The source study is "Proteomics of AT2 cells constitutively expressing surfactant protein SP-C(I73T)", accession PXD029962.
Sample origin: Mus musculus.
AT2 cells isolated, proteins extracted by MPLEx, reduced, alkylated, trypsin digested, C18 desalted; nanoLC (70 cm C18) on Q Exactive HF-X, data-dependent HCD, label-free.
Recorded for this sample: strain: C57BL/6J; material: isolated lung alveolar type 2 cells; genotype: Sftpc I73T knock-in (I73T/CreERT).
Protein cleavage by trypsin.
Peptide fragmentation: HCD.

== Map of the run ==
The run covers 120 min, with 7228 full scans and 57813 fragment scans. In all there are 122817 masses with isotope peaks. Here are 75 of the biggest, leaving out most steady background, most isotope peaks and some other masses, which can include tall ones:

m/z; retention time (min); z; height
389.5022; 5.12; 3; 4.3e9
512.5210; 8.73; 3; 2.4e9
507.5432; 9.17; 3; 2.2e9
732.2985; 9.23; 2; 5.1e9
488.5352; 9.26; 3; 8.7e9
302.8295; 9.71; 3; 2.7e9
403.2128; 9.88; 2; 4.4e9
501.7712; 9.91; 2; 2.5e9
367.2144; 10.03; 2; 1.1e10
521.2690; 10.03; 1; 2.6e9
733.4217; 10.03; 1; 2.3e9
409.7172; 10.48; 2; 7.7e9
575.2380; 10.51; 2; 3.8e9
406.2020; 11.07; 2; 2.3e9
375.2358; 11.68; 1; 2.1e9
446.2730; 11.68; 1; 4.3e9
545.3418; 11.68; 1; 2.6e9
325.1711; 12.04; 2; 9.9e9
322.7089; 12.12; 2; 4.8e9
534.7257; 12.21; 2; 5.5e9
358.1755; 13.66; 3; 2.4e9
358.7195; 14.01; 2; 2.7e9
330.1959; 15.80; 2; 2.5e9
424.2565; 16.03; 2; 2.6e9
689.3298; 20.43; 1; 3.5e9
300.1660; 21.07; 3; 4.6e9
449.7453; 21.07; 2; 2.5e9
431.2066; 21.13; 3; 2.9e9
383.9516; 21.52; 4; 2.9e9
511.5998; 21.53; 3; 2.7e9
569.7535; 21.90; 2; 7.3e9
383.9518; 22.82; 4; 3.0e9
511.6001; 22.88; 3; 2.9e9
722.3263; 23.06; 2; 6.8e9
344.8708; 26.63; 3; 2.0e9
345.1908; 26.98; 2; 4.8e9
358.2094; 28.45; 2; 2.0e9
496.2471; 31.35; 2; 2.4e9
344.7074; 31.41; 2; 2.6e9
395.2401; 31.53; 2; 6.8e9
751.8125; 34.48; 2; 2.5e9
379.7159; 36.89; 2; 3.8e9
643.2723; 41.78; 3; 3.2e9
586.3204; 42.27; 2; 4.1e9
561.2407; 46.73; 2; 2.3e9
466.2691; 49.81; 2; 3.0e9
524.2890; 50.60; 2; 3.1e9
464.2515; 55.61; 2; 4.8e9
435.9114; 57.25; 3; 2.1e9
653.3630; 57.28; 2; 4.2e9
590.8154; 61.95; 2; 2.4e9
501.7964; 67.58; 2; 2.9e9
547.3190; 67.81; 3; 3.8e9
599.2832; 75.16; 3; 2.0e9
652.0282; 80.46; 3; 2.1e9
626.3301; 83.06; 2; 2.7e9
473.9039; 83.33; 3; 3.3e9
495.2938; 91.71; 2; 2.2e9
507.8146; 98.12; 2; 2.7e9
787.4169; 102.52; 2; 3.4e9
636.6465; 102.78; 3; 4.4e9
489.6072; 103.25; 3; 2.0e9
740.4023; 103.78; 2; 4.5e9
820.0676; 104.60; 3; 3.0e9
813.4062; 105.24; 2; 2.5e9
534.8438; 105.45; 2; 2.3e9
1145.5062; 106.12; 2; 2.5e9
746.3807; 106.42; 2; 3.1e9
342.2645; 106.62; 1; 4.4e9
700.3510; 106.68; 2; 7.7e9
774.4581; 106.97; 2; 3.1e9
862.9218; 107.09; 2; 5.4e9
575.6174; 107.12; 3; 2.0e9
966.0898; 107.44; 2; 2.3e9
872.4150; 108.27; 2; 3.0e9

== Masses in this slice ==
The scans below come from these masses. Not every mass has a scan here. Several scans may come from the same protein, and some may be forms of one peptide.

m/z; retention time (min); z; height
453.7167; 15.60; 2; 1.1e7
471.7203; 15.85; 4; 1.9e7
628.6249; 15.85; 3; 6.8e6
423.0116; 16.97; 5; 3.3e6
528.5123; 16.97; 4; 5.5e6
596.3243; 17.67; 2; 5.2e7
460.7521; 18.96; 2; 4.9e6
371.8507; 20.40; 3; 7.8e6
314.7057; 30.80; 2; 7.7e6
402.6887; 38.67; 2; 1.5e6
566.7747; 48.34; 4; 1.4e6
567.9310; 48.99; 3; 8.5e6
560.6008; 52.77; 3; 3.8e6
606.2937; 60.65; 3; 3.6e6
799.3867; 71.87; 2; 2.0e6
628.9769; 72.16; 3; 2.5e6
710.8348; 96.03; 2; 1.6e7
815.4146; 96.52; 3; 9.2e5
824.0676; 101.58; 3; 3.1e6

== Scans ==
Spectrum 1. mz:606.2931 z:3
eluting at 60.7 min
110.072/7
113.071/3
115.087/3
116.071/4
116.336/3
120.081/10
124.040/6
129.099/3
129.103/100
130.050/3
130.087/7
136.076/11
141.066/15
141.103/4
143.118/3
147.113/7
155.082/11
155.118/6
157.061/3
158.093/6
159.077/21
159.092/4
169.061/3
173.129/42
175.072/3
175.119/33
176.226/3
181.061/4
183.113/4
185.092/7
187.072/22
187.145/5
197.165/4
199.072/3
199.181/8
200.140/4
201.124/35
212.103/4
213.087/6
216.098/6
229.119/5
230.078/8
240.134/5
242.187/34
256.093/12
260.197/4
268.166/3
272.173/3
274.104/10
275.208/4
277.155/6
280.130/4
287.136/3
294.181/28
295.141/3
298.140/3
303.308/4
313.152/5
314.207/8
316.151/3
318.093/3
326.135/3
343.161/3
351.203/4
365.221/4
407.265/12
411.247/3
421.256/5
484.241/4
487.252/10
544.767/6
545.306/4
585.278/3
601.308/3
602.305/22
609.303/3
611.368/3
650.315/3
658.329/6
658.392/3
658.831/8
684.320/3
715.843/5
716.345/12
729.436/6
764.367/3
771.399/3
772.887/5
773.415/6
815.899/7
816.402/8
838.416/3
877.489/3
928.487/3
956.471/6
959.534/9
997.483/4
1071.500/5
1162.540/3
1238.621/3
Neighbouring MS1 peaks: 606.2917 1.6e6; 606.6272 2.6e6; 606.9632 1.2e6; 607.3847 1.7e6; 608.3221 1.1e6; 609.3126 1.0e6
Peak assignments: y1-NH3 = 158.093, a2 = 159.077, imm W = 159.092, b2-H2O = 169.061, y1 = 175.119, b2 = 187.072, b3-H2O = 256.093, b3 = 274.104, internal SLD-H2O = 298.140, internal SLD = 316.151, internal LDN = 343.161, y8(2+) = 487.252, y9(2+) = 544.767, y5-NH3 = 585.278, y10(2+) = 601.308, y5 = 602.305, y11(2+) = 658.329, y11(2+) 13C = 658.831, y12(2+) = 715.843, y14(2+) = 815.899, y14(2+) 13C = 816.402, y8-NH3 = 956.471, y9-NH3 = 1071.500
Match: GESLDNLDSQRPGSWR, high
From: LIM domain only 7 (Lmo7, F6VG99)

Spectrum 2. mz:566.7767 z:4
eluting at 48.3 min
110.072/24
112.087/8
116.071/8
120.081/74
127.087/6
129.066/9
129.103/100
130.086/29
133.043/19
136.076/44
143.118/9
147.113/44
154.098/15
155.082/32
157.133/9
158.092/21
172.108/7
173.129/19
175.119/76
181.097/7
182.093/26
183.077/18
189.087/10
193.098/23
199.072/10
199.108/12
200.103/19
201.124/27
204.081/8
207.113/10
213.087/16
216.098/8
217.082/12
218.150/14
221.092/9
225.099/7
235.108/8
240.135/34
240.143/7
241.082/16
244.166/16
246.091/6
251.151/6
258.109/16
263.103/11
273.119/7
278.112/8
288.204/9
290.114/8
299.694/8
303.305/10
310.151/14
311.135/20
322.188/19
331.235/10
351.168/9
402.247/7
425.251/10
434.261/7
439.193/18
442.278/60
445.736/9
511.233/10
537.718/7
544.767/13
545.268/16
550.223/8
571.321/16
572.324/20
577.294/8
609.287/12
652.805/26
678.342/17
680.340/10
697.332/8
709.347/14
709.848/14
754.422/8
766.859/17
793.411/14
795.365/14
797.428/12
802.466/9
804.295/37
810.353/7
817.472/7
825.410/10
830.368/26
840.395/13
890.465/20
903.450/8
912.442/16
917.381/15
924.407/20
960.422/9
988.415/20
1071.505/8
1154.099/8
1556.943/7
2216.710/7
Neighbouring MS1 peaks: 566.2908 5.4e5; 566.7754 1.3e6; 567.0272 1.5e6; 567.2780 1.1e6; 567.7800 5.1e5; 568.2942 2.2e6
Peak assignments: imm R-NH3 = 112.087, imm F = 120.081, imm C(cam) = 133.043, y1-NH3 = 158.092, a2 = 172.108, y1 = 175.119, b2-H2O = 182.093, b2-NH3 = 183.077, b2 = 200.103, y2 = 288.204, y5(2+) = 299.694, b3-H2O = 310.151, b3-NH3 = 311.135, y4-NH3 = 425.251, b4-H2O = 439.193, y4 = 442.278, y9(2+) = 544.767, y9(2+) 13C = 545.268, y10(2+) = 609.287, y11(2+) = 652.805, b18(3+) = 697.332, y12(2+) = 709.347, y12(2+) 13C = 709.848, y13(2+) = 766.859, y7-NH3 = 797.428, b7-NH3 = 830.368, y14(2+) = 840.395, y9-NH3 = 1071.505
Match: QAQEKFDLSENC(+57.02)SERPGLR, high
From: Dynactin subunit 1 (Dctn1, O08788)

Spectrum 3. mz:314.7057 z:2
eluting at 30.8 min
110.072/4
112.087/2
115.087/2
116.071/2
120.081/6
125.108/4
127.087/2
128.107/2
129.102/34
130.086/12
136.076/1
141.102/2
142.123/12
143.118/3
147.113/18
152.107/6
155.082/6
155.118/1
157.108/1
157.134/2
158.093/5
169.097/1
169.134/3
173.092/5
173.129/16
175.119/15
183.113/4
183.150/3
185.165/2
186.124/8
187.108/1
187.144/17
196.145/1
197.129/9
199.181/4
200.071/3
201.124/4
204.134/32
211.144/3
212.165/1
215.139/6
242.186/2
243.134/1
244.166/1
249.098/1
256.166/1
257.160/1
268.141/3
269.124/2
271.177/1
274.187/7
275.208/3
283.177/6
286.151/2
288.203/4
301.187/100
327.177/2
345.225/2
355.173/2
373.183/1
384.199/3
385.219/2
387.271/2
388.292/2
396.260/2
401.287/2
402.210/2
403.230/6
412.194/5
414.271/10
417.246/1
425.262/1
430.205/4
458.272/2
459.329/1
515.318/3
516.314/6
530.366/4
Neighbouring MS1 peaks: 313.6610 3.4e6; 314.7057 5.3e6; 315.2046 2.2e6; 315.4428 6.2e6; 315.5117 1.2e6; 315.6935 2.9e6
Peak assignments: no ion series assigned
Match: unassigned

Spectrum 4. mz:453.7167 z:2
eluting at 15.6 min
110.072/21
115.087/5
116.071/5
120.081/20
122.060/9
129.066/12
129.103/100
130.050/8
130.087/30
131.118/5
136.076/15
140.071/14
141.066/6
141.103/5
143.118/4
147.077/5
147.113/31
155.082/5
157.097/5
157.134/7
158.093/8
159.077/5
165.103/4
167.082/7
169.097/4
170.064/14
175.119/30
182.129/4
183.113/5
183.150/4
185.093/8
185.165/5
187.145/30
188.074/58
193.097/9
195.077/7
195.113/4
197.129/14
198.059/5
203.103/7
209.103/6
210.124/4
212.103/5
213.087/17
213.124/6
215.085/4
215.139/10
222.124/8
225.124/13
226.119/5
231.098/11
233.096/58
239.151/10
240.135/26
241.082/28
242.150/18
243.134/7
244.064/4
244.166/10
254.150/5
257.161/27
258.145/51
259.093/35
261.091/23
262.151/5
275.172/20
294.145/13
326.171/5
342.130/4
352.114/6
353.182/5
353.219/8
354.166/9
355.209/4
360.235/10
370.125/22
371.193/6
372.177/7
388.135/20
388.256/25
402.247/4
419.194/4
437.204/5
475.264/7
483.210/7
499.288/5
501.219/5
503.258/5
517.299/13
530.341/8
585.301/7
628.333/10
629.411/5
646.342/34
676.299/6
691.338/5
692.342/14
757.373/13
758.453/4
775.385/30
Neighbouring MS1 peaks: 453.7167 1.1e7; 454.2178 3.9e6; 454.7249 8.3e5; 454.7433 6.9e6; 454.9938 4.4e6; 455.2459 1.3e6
Peak assignments: y1-H2O = 129.103, y1-NH3 = 130.087, y1 = 147.113, a2 = 233.096, y2-H2O = 257.161, y2-NH3 = 258.145, b2 = 261.091, y2 = 275.172, internal ELQ-H2O = 353.182, internal EEL-H2O = 354.166, internal EEE-H2O = 370.125, internal ELQ = 371.193, internal EEL = 372.177, internal EEE = 388.135, y3 = 388.256, y4-H2O = 499.288, internal EEEL = 501.219, y4 = 517.299, y5-H2O = 628.333, y5 = 646.342, y6-H2O = 757.373, y6 = 775.385
Match: MEEELQK, high
From: Testis-specific gene 10 protein (Tsga10, Q6NY15) (or a close relative)

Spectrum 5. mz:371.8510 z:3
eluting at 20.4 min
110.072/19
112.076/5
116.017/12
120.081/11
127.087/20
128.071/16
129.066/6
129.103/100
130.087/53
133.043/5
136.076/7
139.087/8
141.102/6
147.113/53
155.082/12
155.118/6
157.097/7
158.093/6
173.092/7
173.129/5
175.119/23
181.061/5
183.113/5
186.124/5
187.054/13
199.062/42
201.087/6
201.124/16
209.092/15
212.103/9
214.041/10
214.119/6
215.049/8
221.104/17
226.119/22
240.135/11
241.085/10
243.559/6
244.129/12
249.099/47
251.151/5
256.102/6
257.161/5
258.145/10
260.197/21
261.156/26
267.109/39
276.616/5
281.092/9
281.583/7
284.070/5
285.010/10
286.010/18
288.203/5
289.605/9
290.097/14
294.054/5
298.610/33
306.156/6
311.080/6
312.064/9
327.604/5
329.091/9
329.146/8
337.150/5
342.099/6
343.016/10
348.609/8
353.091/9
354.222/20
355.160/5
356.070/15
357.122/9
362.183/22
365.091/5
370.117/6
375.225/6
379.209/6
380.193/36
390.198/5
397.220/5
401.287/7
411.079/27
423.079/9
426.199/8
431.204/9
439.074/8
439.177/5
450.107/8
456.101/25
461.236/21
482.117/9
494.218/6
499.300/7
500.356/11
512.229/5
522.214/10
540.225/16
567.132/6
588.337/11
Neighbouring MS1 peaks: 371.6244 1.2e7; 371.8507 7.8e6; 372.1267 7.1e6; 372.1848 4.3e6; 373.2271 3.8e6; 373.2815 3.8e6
Peak assignments: imm H = 110.072, y1-H2O = 129.103, y1-NH3 = 130.087, imm C(cam) = 133.043, y1 = 147.113, y2-NH3 = 244.129, b2-H2O = 249.099, y2 = 261.156, b2 = 267.109, b3-H2O = 362.183, b3 = 380.193, y3 = 390.198, y4 = 461.236, a4 = 512.229, b4-H2O = 522.214, b4 = 540.225
Match: EHLC(+57.02)LAENK, high
From: Testis-specific gene 10 protein (Tsga10, Q6NY15)

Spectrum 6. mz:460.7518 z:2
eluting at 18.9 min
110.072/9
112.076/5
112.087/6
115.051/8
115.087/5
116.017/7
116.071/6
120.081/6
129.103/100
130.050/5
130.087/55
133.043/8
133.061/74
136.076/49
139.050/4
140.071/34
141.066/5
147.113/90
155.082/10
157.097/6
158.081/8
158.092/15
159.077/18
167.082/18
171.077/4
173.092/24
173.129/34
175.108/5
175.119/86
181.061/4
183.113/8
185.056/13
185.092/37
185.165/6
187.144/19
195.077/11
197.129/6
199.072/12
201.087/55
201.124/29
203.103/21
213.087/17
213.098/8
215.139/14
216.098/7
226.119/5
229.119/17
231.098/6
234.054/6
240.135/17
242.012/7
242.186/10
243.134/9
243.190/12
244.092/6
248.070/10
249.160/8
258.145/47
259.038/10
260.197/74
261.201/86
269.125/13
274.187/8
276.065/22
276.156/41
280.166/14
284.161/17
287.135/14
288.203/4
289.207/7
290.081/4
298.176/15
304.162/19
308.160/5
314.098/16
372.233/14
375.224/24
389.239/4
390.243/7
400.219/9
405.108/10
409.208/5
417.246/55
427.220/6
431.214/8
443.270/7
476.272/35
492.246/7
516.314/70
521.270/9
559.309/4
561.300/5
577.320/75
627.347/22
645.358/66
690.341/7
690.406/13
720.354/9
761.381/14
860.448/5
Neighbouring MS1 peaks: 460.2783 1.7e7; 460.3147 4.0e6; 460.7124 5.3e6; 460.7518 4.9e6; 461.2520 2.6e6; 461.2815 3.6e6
Peak assignments: y1-H2O = 129.103, y1-NH3 = 130.087, y1 = 147.113, a2 = 203.103, b2-H2O = 213.087, b2 = 231.098, y2-H2O = 258.145, y2 = 276.156, y3 = 375.224, b4-H2O = 427.220, internal TTVE = 431.214, y4 = 476.272, y5-H2O = 559.309, y5 = 577.320, y6 = 690.406
Match: ETITTVEK, high
From: Testis-specific gene 10 protein (Tsga10, Q6NY15)

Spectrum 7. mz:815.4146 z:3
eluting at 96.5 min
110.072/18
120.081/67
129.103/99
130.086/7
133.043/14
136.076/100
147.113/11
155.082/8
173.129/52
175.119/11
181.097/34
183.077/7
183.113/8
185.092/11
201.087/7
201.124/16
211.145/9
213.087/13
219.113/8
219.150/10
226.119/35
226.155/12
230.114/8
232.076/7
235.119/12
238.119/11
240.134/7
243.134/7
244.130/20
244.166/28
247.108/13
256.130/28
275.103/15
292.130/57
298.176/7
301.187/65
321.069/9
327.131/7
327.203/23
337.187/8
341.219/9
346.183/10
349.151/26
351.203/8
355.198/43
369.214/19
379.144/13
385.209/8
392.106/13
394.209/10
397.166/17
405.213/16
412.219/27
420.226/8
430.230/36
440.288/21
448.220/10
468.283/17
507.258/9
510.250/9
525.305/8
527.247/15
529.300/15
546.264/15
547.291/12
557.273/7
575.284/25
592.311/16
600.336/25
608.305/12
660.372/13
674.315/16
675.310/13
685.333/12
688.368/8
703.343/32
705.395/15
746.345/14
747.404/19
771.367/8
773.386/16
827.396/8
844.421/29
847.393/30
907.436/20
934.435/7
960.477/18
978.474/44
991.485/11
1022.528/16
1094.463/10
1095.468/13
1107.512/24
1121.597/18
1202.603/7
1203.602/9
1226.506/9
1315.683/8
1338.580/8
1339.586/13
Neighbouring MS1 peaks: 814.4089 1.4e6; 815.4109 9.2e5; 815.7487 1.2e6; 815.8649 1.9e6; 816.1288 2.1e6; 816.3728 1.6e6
Peak assignments: y1 = 175.119, b2-NH3 = 213.087, b2 = 230.114, y4(2+) = 238.119, y3 = 346.183, y5 = 546.264, y6 = 675.310, y7 = 746.345, y8 = 847.393, y9 = 960.477, y11 = 1202.603, y11 13C = 1203.602, y12 = 1315.683
Match: QTEAENNTLKLELITAEAEGNR, fairly high
From: Testis-specific gene 10 protein (Tsga10, Q6NY15)

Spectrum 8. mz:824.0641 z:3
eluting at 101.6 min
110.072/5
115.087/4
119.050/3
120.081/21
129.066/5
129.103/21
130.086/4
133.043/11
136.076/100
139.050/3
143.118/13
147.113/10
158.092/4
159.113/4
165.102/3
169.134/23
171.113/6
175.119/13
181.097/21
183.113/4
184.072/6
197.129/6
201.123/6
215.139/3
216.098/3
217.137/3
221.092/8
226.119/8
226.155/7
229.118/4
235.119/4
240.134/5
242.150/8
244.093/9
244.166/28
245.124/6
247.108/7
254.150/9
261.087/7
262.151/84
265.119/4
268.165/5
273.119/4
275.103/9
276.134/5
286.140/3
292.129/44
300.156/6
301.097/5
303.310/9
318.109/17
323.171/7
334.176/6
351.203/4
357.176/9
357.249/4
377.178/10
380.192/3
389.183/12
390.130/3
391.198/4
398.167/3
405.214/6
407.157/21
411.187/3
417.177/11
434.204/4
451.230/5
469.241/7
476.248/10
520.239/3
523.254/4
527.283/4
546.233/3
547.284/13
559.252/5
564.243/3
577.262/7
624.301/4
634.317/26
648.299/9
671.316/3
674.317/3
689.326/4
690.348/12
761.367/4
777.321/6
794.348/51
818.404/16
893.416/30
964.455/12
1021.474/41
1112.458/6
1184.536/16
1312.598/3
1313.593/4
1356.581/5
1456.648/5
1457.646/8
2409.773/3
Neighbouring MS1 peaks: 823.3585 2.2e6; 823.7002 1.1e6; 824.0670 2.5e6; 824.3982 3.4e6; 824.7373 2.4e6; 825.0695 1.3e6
Peak assignments: internal GA = 129.066, imm C(cam) = 133.043, imm Y = 136.076, a2 = 143.118, y1-NH3 = 158.092, internal PV-CO = 169.134, b2 = 171.113, y1 = 175.119, internal PV = 197.129, internal DL-CO = 201.123, internal SGA = 216.098, internal YG = 221.092, internal QP = 226.119, internal DL = 229.118, internal LQ = 242.150, internal QD = 244.093, y2-NH3 = 245.124, internal PVG = 254.150, y2 = 262.151, internal GSGA = 273.119, internal AVD = 286.140, internal YQ = 292.129, b3 = 334.176, internal QDL = 357.176, y3 = 377.178, internal VYQ = 391.198, internal YQD = 407.157, internal PVGSGA = 469.241, y4 = 476.248, internal YQDL = 520.239, y5 = 547.284, b5-H2O = 559.252, b5 = 577.262, y6 = 634.317, b6 = 690.348, y7-NH3 = 777.321, y7 = 794.348, b7 = 818.404, y8 = 893.416, y9 = 964.455, y10 = 1021.474, y11 = 1184.536, y13 = 1312.598, y13 13C = 1313.593, y15 = 1456.648, y15 13C = 1457.646
Match: AVYQDLQPVGSGAYGAVC(+57.02)SAVDSR, high
From: Mitogen-activated protein kinase 12 (Mapk12, O08911)

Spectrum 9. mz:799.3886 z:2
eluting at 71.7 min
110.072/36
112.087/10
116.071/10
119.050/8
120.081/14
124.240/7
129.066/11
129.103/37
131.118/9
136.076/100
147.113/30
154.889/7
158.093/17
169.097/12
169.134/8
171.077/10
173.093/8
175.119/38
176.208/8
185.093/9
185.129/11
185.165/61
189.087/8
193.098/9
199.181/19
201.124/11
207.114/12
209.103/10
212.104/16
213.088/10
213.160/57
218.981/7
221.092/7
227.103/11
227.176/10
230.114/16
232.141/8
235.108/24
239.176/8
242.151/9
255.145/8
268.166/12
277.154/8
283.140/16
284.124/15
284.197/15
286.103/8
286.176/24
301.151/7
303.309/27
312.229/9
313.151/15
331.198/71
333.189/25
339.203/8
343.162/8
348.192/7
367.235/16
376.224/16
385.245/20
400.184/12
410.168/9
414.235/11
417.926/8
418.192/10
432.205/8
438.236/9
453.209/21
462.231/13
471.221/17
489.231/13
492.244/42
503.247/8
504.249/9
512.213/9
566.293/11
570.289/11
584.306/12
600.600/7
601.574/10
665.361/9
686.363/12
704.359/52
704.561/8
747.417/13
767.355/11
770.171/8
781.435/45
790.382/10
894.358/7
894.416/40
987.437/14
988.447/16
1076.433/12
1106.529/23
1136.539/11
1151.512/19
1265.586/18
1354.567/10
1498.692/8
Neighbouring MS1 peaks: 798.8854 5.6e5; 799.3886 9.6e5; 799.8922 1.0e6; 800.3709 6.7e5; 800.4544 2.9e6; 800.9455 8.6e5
Peak assignments: imm R-NH3 = 112.087, y1-NH3 = 158.093, y1 = 175.119, a2 = 199.181, b2 = 227.176, y2 = 232.141, internal LGA = 242.151, b3 = 284.197, y3 = 333.189, y4 = 462.231, b5 = 492.244, y9(2+) = 503.247, y6 = 704.359, precursor-H2O(2+) = 790.382, b9 = 894.416, y10 = 1106.529, b11 = 1136.539, b12 = 1265.586, y13-NH3 = 1354.567
Match: ILGADTSVDLEETGR + a sodium ion in place of a proton (+21.982 Da) (site open), fairly high
From: ATP synthase F(1) complex subunit alpha, mitochondrial (Atp5f1a, Q03265)

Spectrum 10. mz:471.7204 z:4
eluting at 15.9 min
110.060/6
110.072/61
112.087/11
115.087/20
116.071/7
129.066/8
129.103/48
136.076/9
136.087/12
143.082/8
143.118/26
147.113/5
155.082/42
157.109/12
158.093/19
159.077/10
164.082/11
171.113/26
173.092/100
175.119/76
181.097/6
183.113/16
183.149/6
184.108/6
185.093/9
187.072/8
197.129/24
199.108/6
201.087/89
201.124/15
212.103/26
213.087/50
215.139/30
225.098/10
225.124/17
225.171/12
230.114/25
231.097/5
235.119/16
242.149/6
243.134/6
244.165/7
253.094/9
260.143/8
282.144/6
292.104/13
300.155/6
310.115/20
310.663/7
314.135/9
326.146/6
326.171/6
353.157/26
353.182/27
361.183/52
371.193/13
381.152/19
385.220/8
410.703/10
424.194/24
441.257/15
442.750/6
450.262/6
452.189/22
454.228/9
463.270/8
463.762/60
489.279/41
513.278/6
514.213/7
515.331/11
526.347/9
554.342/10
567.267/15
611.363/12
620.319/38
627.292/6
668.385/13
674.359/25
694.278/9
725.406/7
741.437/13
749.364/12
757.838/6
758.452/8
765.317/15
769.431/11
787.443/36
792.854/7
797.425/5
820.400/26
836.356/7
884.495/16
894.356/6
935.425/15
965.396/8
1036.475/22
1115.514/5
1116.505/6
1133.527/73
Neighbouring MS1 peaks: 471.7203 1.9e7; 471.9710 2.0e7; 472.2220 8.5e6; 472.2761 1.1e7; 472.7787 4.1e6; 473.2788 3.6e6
Peak assignments: imm H = 110.072, imm R-NH3 = 112.087, internal AA-CO = 115.087, internal AG = 129.066, internal AA = 143.082, internal VA-CO = 143.118, y1-H2O = 157.109, y1-NH3 = 158.093, internal DA-CO = 159.077, internal VA = 171.113, a2 = 173.092, y1 = 175.119, y3(2+) = 181.097, internal DA = 187.072, internal PT = 199.108, b2 = 201.087, internal DH-CO = 225.098, internal HP = 235.119, internal VAA = 242.149, internal DH = 253.094, internal MK = 260.143, b3-H2O = 282.144, b3 = 300.155, internal GDH = 310.115, y5(2+) = 310.663, internal PTD = 314.135, b4-H2O = 353.182, y3 = 361.183, b4 = 371.193, internal AGDH = 381.152, y7(2+) = 410.703, y4 = 489.279, internal PTDAE = 514.213, y10(2+) = 567.267, y5 = 620.319, y6 = 749.364, y15(2+) = 792.854, y7 = 820.400, y8 = 935.425, y9 = 1036.475, y10-H2O = 1115.514, y10-NH3 = 1116.505, y10 = 1133.527
Match: AEVAAGDHPTDAEMKGER, high
From: Peptidyl-prolyl cis-trans isomerase FKBP4 (Fkbp4, P30416)

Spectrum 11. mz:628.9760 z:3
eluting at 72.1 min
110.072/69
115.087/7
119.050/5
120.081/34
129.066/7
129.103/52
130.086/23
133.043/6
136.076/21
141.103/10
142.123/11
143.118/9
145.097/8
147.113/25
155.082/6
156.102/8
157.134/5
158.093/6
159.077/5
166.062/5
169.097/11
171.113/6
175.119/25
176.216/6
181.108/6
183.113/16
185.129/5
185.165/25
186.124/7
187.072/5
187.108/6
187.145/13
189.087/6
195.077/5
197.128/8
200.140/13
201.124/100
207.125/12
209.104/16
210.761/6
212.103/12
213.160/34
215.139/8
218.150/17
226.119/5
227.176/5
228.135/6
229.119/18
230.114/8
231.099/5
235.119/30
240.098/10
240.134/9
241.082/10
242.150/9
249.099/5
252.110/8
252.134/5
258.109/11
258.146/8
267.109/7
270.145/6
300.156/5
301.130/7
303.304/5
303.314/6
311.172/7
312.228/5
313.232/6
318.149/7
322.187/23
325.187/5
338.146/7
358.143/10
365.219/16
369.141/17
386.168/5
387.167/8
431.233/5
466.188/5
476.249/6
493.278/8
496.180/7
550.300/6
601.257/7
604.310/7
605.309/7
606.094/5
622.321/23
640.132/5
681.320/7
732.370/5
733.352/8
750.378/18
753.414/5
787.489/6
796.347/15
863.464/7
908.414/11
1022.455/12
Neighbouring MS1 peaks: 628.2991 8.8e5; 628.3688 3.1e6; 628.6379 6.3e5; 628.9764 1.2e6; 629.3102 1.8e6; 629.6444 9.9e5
Peak assignments: imm H = 110.072, imm F = 120.081, y1-H2O = 129.103, y1-NH3 = 130.086, y1 = 147.113, y3(2+) = 183.113, y2-H2O = 200.140, a2 = 201.124, y2 = 218.150, b2 = 229.119, internal LAH = 322.187, internal AHE = 338.146, y3 = 365.219, internal QEQ = 386.168, y4-NH3 = 476.249, y4 = 493.278, internal HEND = 496.180, b5 = 550.300, y5-H2O = 604.310, y5 = 622.321, y6-H2O = 732.370, y6-NH3 = 733.352, y6 = 750.378, y7 = 863.464, b8 = 908.414, b9 = 1022.455
Match: DILAHENDNLQEQFAK, high
From: Testis-specific gene 10 protein (Tsga10, Q6NY15)

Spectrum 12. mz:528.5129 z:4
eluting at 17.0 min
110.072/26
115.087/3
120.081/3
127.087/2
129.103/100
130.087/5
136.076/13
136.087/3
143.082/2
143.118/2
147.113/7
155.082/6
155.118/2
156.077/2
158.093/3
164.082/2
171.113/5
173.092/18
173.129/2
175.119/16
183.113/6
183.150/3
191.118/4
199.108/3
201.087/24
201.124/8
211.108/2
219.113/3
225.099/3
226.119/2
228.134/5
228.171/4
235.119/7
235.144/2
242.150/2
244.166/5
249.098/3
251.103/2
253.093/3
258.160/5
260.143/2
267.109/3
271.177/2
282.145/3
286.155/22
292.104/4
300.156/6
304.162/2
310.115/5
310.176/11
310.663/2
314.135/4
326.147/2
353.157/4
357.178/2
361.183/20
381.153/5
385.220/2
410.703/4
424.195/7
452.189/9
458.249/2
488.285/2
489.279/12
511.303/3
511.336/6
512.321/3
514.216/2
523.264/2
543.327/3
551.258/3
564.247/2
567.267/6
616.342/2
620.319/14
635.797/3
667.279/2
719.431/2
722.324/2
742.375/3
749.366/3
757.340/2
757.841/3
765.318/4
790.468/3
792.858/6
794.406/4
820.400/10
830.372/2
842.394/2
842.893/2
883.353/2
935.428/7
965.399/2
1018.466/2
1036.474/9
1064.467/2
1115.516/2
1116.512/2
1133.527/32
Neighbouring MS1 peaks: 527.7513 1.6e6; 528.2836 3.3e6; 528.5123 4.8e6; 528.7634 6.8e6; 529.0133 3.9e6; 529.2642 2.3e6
Relative to scan 10, this peptide measures about 227.17 Da heavier. The peaks in common include scan 10's y6, y7, y7(2+), y8, y9, y10, y10(2+) and y15(2+).
Peak assignments: imm H = 110.072, y1-NH3 = 158.093, y1 = 175.119, b2 = 228.171, internal VAA = 242.150, internal AEV-H2O = 282.145, internal AEV = 300.156, y2 = 304.162, internal GDH = 310.115, y5(2+) = 310.663, internal PTD = 314.135, y3 = 361.183, internal AGDH = 381.153, y7(2+) = 410.703, y4 = 489.279, internal PTDAE = 514.216, y10(2+) = 567.267, y5 = 620.319, y11(2+) = 635.797, y6 = 749.366, y14(2+) = 757.340, y14(2+) 13C = 757.841, y15(2+) = 792.858, y7 = 820.400, y16(2+) = 842.394, y16(2+) 13C = 842.893, y8 = 935.428, y9-H2O = 1018.466, y9 = 1036.474, y10-H2O = 1115.516, y10-H2O 13C = 1116.512, y10 = 1133.527
Match: VKAEVAAGDHPTDAEMKGER, high
From: Peptidyl-prolyl cis-trans isomerase FKBP4 (Fkbp4, P30416)

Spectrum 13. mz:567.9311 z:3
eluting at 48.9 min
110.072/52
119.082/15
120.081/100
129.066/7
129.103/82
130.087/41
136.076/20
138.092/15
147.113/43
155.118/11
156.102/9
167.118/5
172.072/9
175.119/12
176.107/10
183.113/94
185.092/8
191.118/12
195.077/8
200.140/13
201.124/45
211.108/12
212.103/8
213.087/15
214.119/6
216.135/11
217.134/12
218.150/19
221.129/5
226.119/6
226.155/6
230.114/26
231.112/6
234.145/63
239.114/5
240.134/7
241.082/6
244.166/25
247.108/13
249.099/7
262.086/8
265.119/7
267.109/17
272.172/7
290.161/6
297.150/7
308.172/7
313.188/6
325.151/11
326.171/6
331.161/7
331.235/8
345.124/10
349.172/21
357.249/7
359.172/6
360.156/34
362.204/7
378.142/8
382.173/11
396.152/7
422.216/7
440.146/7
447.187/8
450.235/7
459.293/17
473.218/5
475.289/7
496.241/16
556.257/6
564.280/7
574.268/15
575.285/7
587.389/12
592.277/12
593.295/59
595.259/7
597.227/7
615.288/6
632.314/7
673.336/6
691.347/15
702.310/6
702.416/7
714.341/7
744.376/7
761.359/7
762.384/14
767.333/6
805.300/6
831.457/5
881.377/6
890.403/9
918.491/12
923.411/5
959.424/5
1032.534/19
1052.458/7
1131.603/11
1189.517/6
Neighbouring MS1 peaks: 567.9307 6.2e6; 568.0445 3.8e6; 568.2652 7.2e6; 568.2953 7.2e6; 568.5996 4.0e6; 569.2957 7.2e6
Peak assignments: imm H = 110.072, imm F = 120.081, y1-H2O = 129.103, y1-NH3 = 130.087, y1 = 147.113, a2 = 201.124, b2-H2O = 211.108, y2-H2O = 216.135, y2 = 234.145, y5(2+) = 297.150, internal GIH = 308.172, b3-H2O = 325.151, y3-H2O = 331.161, y3 = 349.172, internal NPF = 359.172, internal PFD = 360.156, internal HEE-H2O = 378.142, b4-H2O = 382.173, internal HEE = 396.152, internal NGIH = 422.216, internal PFDS = 447.187, y4 = 496.241, y5-H2O = 575.285, y5 = 593.295, y10(2+) = 595.259, b6-H2O = 632.314, b7-H2O = 761.359, b8-H2O = 890.403, y8 = 923.411, y9 = 1052.458, y10 = 1189.517
Match: EVNGIHEESNPFDSK, high
From: LIM domain only 7 (Lmo7, F6VG99)
Likely also present: KTC(+57.02)TTVAFTQVNSEDKGALAK (4+, m/z 568.05): y2 = 218.150, y3 = 331.235, y5 = 459.293, y6 = 587.389, b5 = 592.277, b6 = 691.347, y7 = 702.416, b7 = 762.384, y8 = 831.457, y9 = 918.491, y10 = 1032.534, y11 = 1131.603

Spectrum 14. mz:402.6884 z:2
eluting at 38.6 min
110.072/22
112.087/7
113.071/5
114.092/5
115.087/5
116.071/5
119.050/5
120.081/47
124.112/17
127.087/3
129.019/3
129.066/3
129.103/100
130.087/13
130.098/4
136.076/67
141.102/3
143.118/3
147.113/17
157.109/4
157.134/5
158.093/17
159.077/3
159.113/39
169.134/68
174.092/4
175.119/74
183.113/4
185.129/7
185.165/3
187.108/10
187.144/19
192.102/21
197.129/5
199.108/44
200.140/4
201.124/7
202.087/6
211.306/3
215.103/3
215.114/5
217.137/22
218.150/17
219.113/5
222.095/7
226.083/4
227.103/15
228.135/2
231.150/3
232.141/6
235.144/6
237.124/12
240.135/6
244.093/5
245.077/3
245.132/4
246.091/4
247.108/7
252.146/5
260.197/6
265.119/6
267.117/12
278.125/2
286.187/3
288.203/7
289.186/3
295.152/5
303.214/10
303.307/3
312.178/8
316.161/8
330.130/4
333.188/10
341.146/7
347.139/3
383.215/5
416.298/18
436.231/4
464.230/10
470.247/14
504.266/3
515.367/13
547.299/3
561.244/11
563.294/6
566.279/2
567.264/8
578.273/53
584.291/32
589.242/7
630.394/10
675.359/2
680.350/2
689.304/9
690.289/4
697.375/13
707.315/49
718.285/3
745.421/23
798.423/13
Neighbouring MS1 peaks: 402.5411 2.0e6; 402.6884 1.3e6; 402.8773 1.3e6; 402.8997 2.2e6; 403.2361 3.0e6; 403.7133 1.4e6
Peak assignments: imm R-NH3 = 112.087, y1-H2O = 157.109, y1-NH3 = 158.093, y1 = 175.119, a2 = 199.108, y2-NH3 = 215.114, b2 = 227.103, y2 = 232.141, y3-NH3 = 316.161, y3 = 333.188, b3 = 341.146, internal NMT = 347.139, y4 = 464.230, y5-NH3 = 561.244, y5 = 578.273, y6-H2O = 689.304, y6-NH3 = 690.289, y6 = 707.315
Match: PENMTGR, high
From: Cytochrome P450 4B1 (Cyp4b1, Q64462)

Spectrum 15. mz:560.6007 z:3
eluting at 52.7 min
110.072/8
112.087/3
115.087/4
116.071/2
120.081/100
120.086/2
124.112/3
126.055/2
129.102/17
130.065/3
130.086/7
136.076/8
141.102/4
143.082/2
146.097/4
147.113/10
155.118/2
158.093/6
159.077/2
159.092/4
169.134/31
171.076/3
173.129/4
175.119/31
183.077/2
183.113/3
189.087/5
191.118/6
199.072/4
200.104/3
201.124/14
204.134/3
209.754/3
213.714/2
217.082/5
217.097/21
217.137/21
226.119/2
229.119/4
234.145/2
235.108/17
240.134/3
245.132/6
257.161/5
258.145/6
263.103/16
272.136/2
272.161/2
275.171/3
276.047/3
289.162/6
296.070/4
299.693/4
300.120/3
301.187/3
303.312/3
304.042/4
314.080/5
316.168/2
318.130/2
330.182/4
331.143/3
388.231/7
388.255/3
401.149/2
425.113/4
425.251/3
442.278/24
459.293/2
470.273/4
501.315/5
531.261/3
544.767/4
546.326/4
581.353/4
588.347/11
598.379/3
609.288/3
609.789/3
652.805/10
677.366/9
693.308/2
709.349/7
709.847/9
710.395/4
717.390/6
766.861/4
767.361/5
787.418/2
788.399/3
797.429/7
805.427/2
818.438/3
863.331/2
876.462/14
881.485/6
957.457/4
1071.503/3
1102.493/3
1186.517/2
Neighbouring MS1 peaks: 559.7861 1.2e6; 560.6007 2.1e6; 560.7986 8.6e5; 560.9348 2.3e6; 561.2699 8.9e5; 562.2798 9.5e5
Compared with scan 2, the neutral mass is about 584.30 Da lighter. The peaks in common include that scan's y1, y4, y5(2+), y9(2+), y10(2+), y11(2+), y12(2+) and y13(2+).
Peak assignments: imm R-NH3 = 112.087, imm F = 120.081, y1-NH3 = 158.093, y1 = 175.119, a2 = 235.108, b2 = 263.103, y5(2+) = 299.693, y4-NH3 = 425.251, y4 = 442.278, y9(2+) = 544.767, y5-NH3 = 581.353, y5 = 598.379, y10(2+) = 609.288, y10(2+) 13C = 609.789, y11(2+) = 652.805, y12(2+) = 709.349, y12(2+) 13C = 709.847, y6-NH3 = 710.395, y13(2+) = 766.861, y13(2+) 13C = 767.361, y7-NH3 = 797.429, y8-NH3 = 957.457, y9-NH3 = 1071.503
Match: FDLSENC(+57.02)SERPGLR, high
From: Dynactin subunit 1 (Dctn1, O08788)

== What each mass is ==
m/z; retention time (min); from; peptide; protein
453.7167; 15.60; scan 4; MEEELQK; Tsga10 (or a close relative)
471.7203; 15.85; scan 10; AEVAAGDHPTDAEMKGER; Fkbp4
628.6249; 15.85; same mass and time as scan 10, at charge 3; AEVAAGDHPTDAEMKGER; Fkbp4
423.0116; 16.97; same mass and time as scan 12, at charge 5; VKAEVAAGDHPTDAEMKGER; Fkbp4
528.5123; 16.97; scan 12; VKAEVAAGDHPTDAEMKGER; Fkbp4
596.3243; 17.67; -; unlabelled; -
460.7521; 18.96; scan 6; ETITTVEK; Tsga10
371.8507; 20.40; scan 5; EHLC(+57.02)LAENK; Tsga10
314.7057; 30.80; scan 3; unlabelled; -
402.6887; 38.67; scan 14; PENMTGR; Cyp4b1
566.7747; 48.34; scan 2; QAQEKFDLSENC(+57.02)SERPGLR; Dctn1
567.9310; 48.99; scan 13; EVNGIHEESNPFDSK; Lmo7
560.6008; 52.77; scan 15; FDLSENC(+57.02)SERPGLR; Dctn1
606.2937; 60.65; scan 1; GESLDNLDSQRPGSWR; Lmo7
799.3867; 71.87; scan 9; ILGADTSVDLEETGR plus a sodium ion in place of a proton (+21.982 Da), site not determined; Atp5f1a
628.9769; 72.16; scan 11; DILAHENDNLQEQFAK; Tsga10
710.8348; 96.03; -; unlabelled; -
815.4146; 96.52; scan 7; QTEAENNTLKLELITAEAEGNR; Tsga10
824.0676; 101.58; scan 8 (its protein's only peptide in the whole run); AVYQDLQPVGSGAYGAVC(+57.02)SAVDSR; Mapk12 (rests on one peptide)

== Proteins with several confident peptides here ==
- Scans 1 and 13: 2 peptides of LIM domain only 7 (Lmo7, F6VG99). These scans cover residues 1068-1082 and 1436-1451 of its 1604 residues.
- Scans 2 and 15: 2 peptides of Dynactin subunit 1 (Dctn1, O08788). These scans cover residues 625-643 of its 1281 residues.
- Scans 4, 5, 6, 7 and 11: 5 peptides of Testis-specific gene 10 protein (Tsga10, Q6NY15). These scans cover residues 170-177, 348-363, 433-454, 490-496 and 597-605 of its 697 residues. 1 of the peptides could also come from a close relative.
- Scans 10 and 12: 2 peptides of Peptidyl-prolyl cis-trans isomerase FKBP4 (Fkbp4, P30416). These scans cover residues 425-444 of its 458 residues.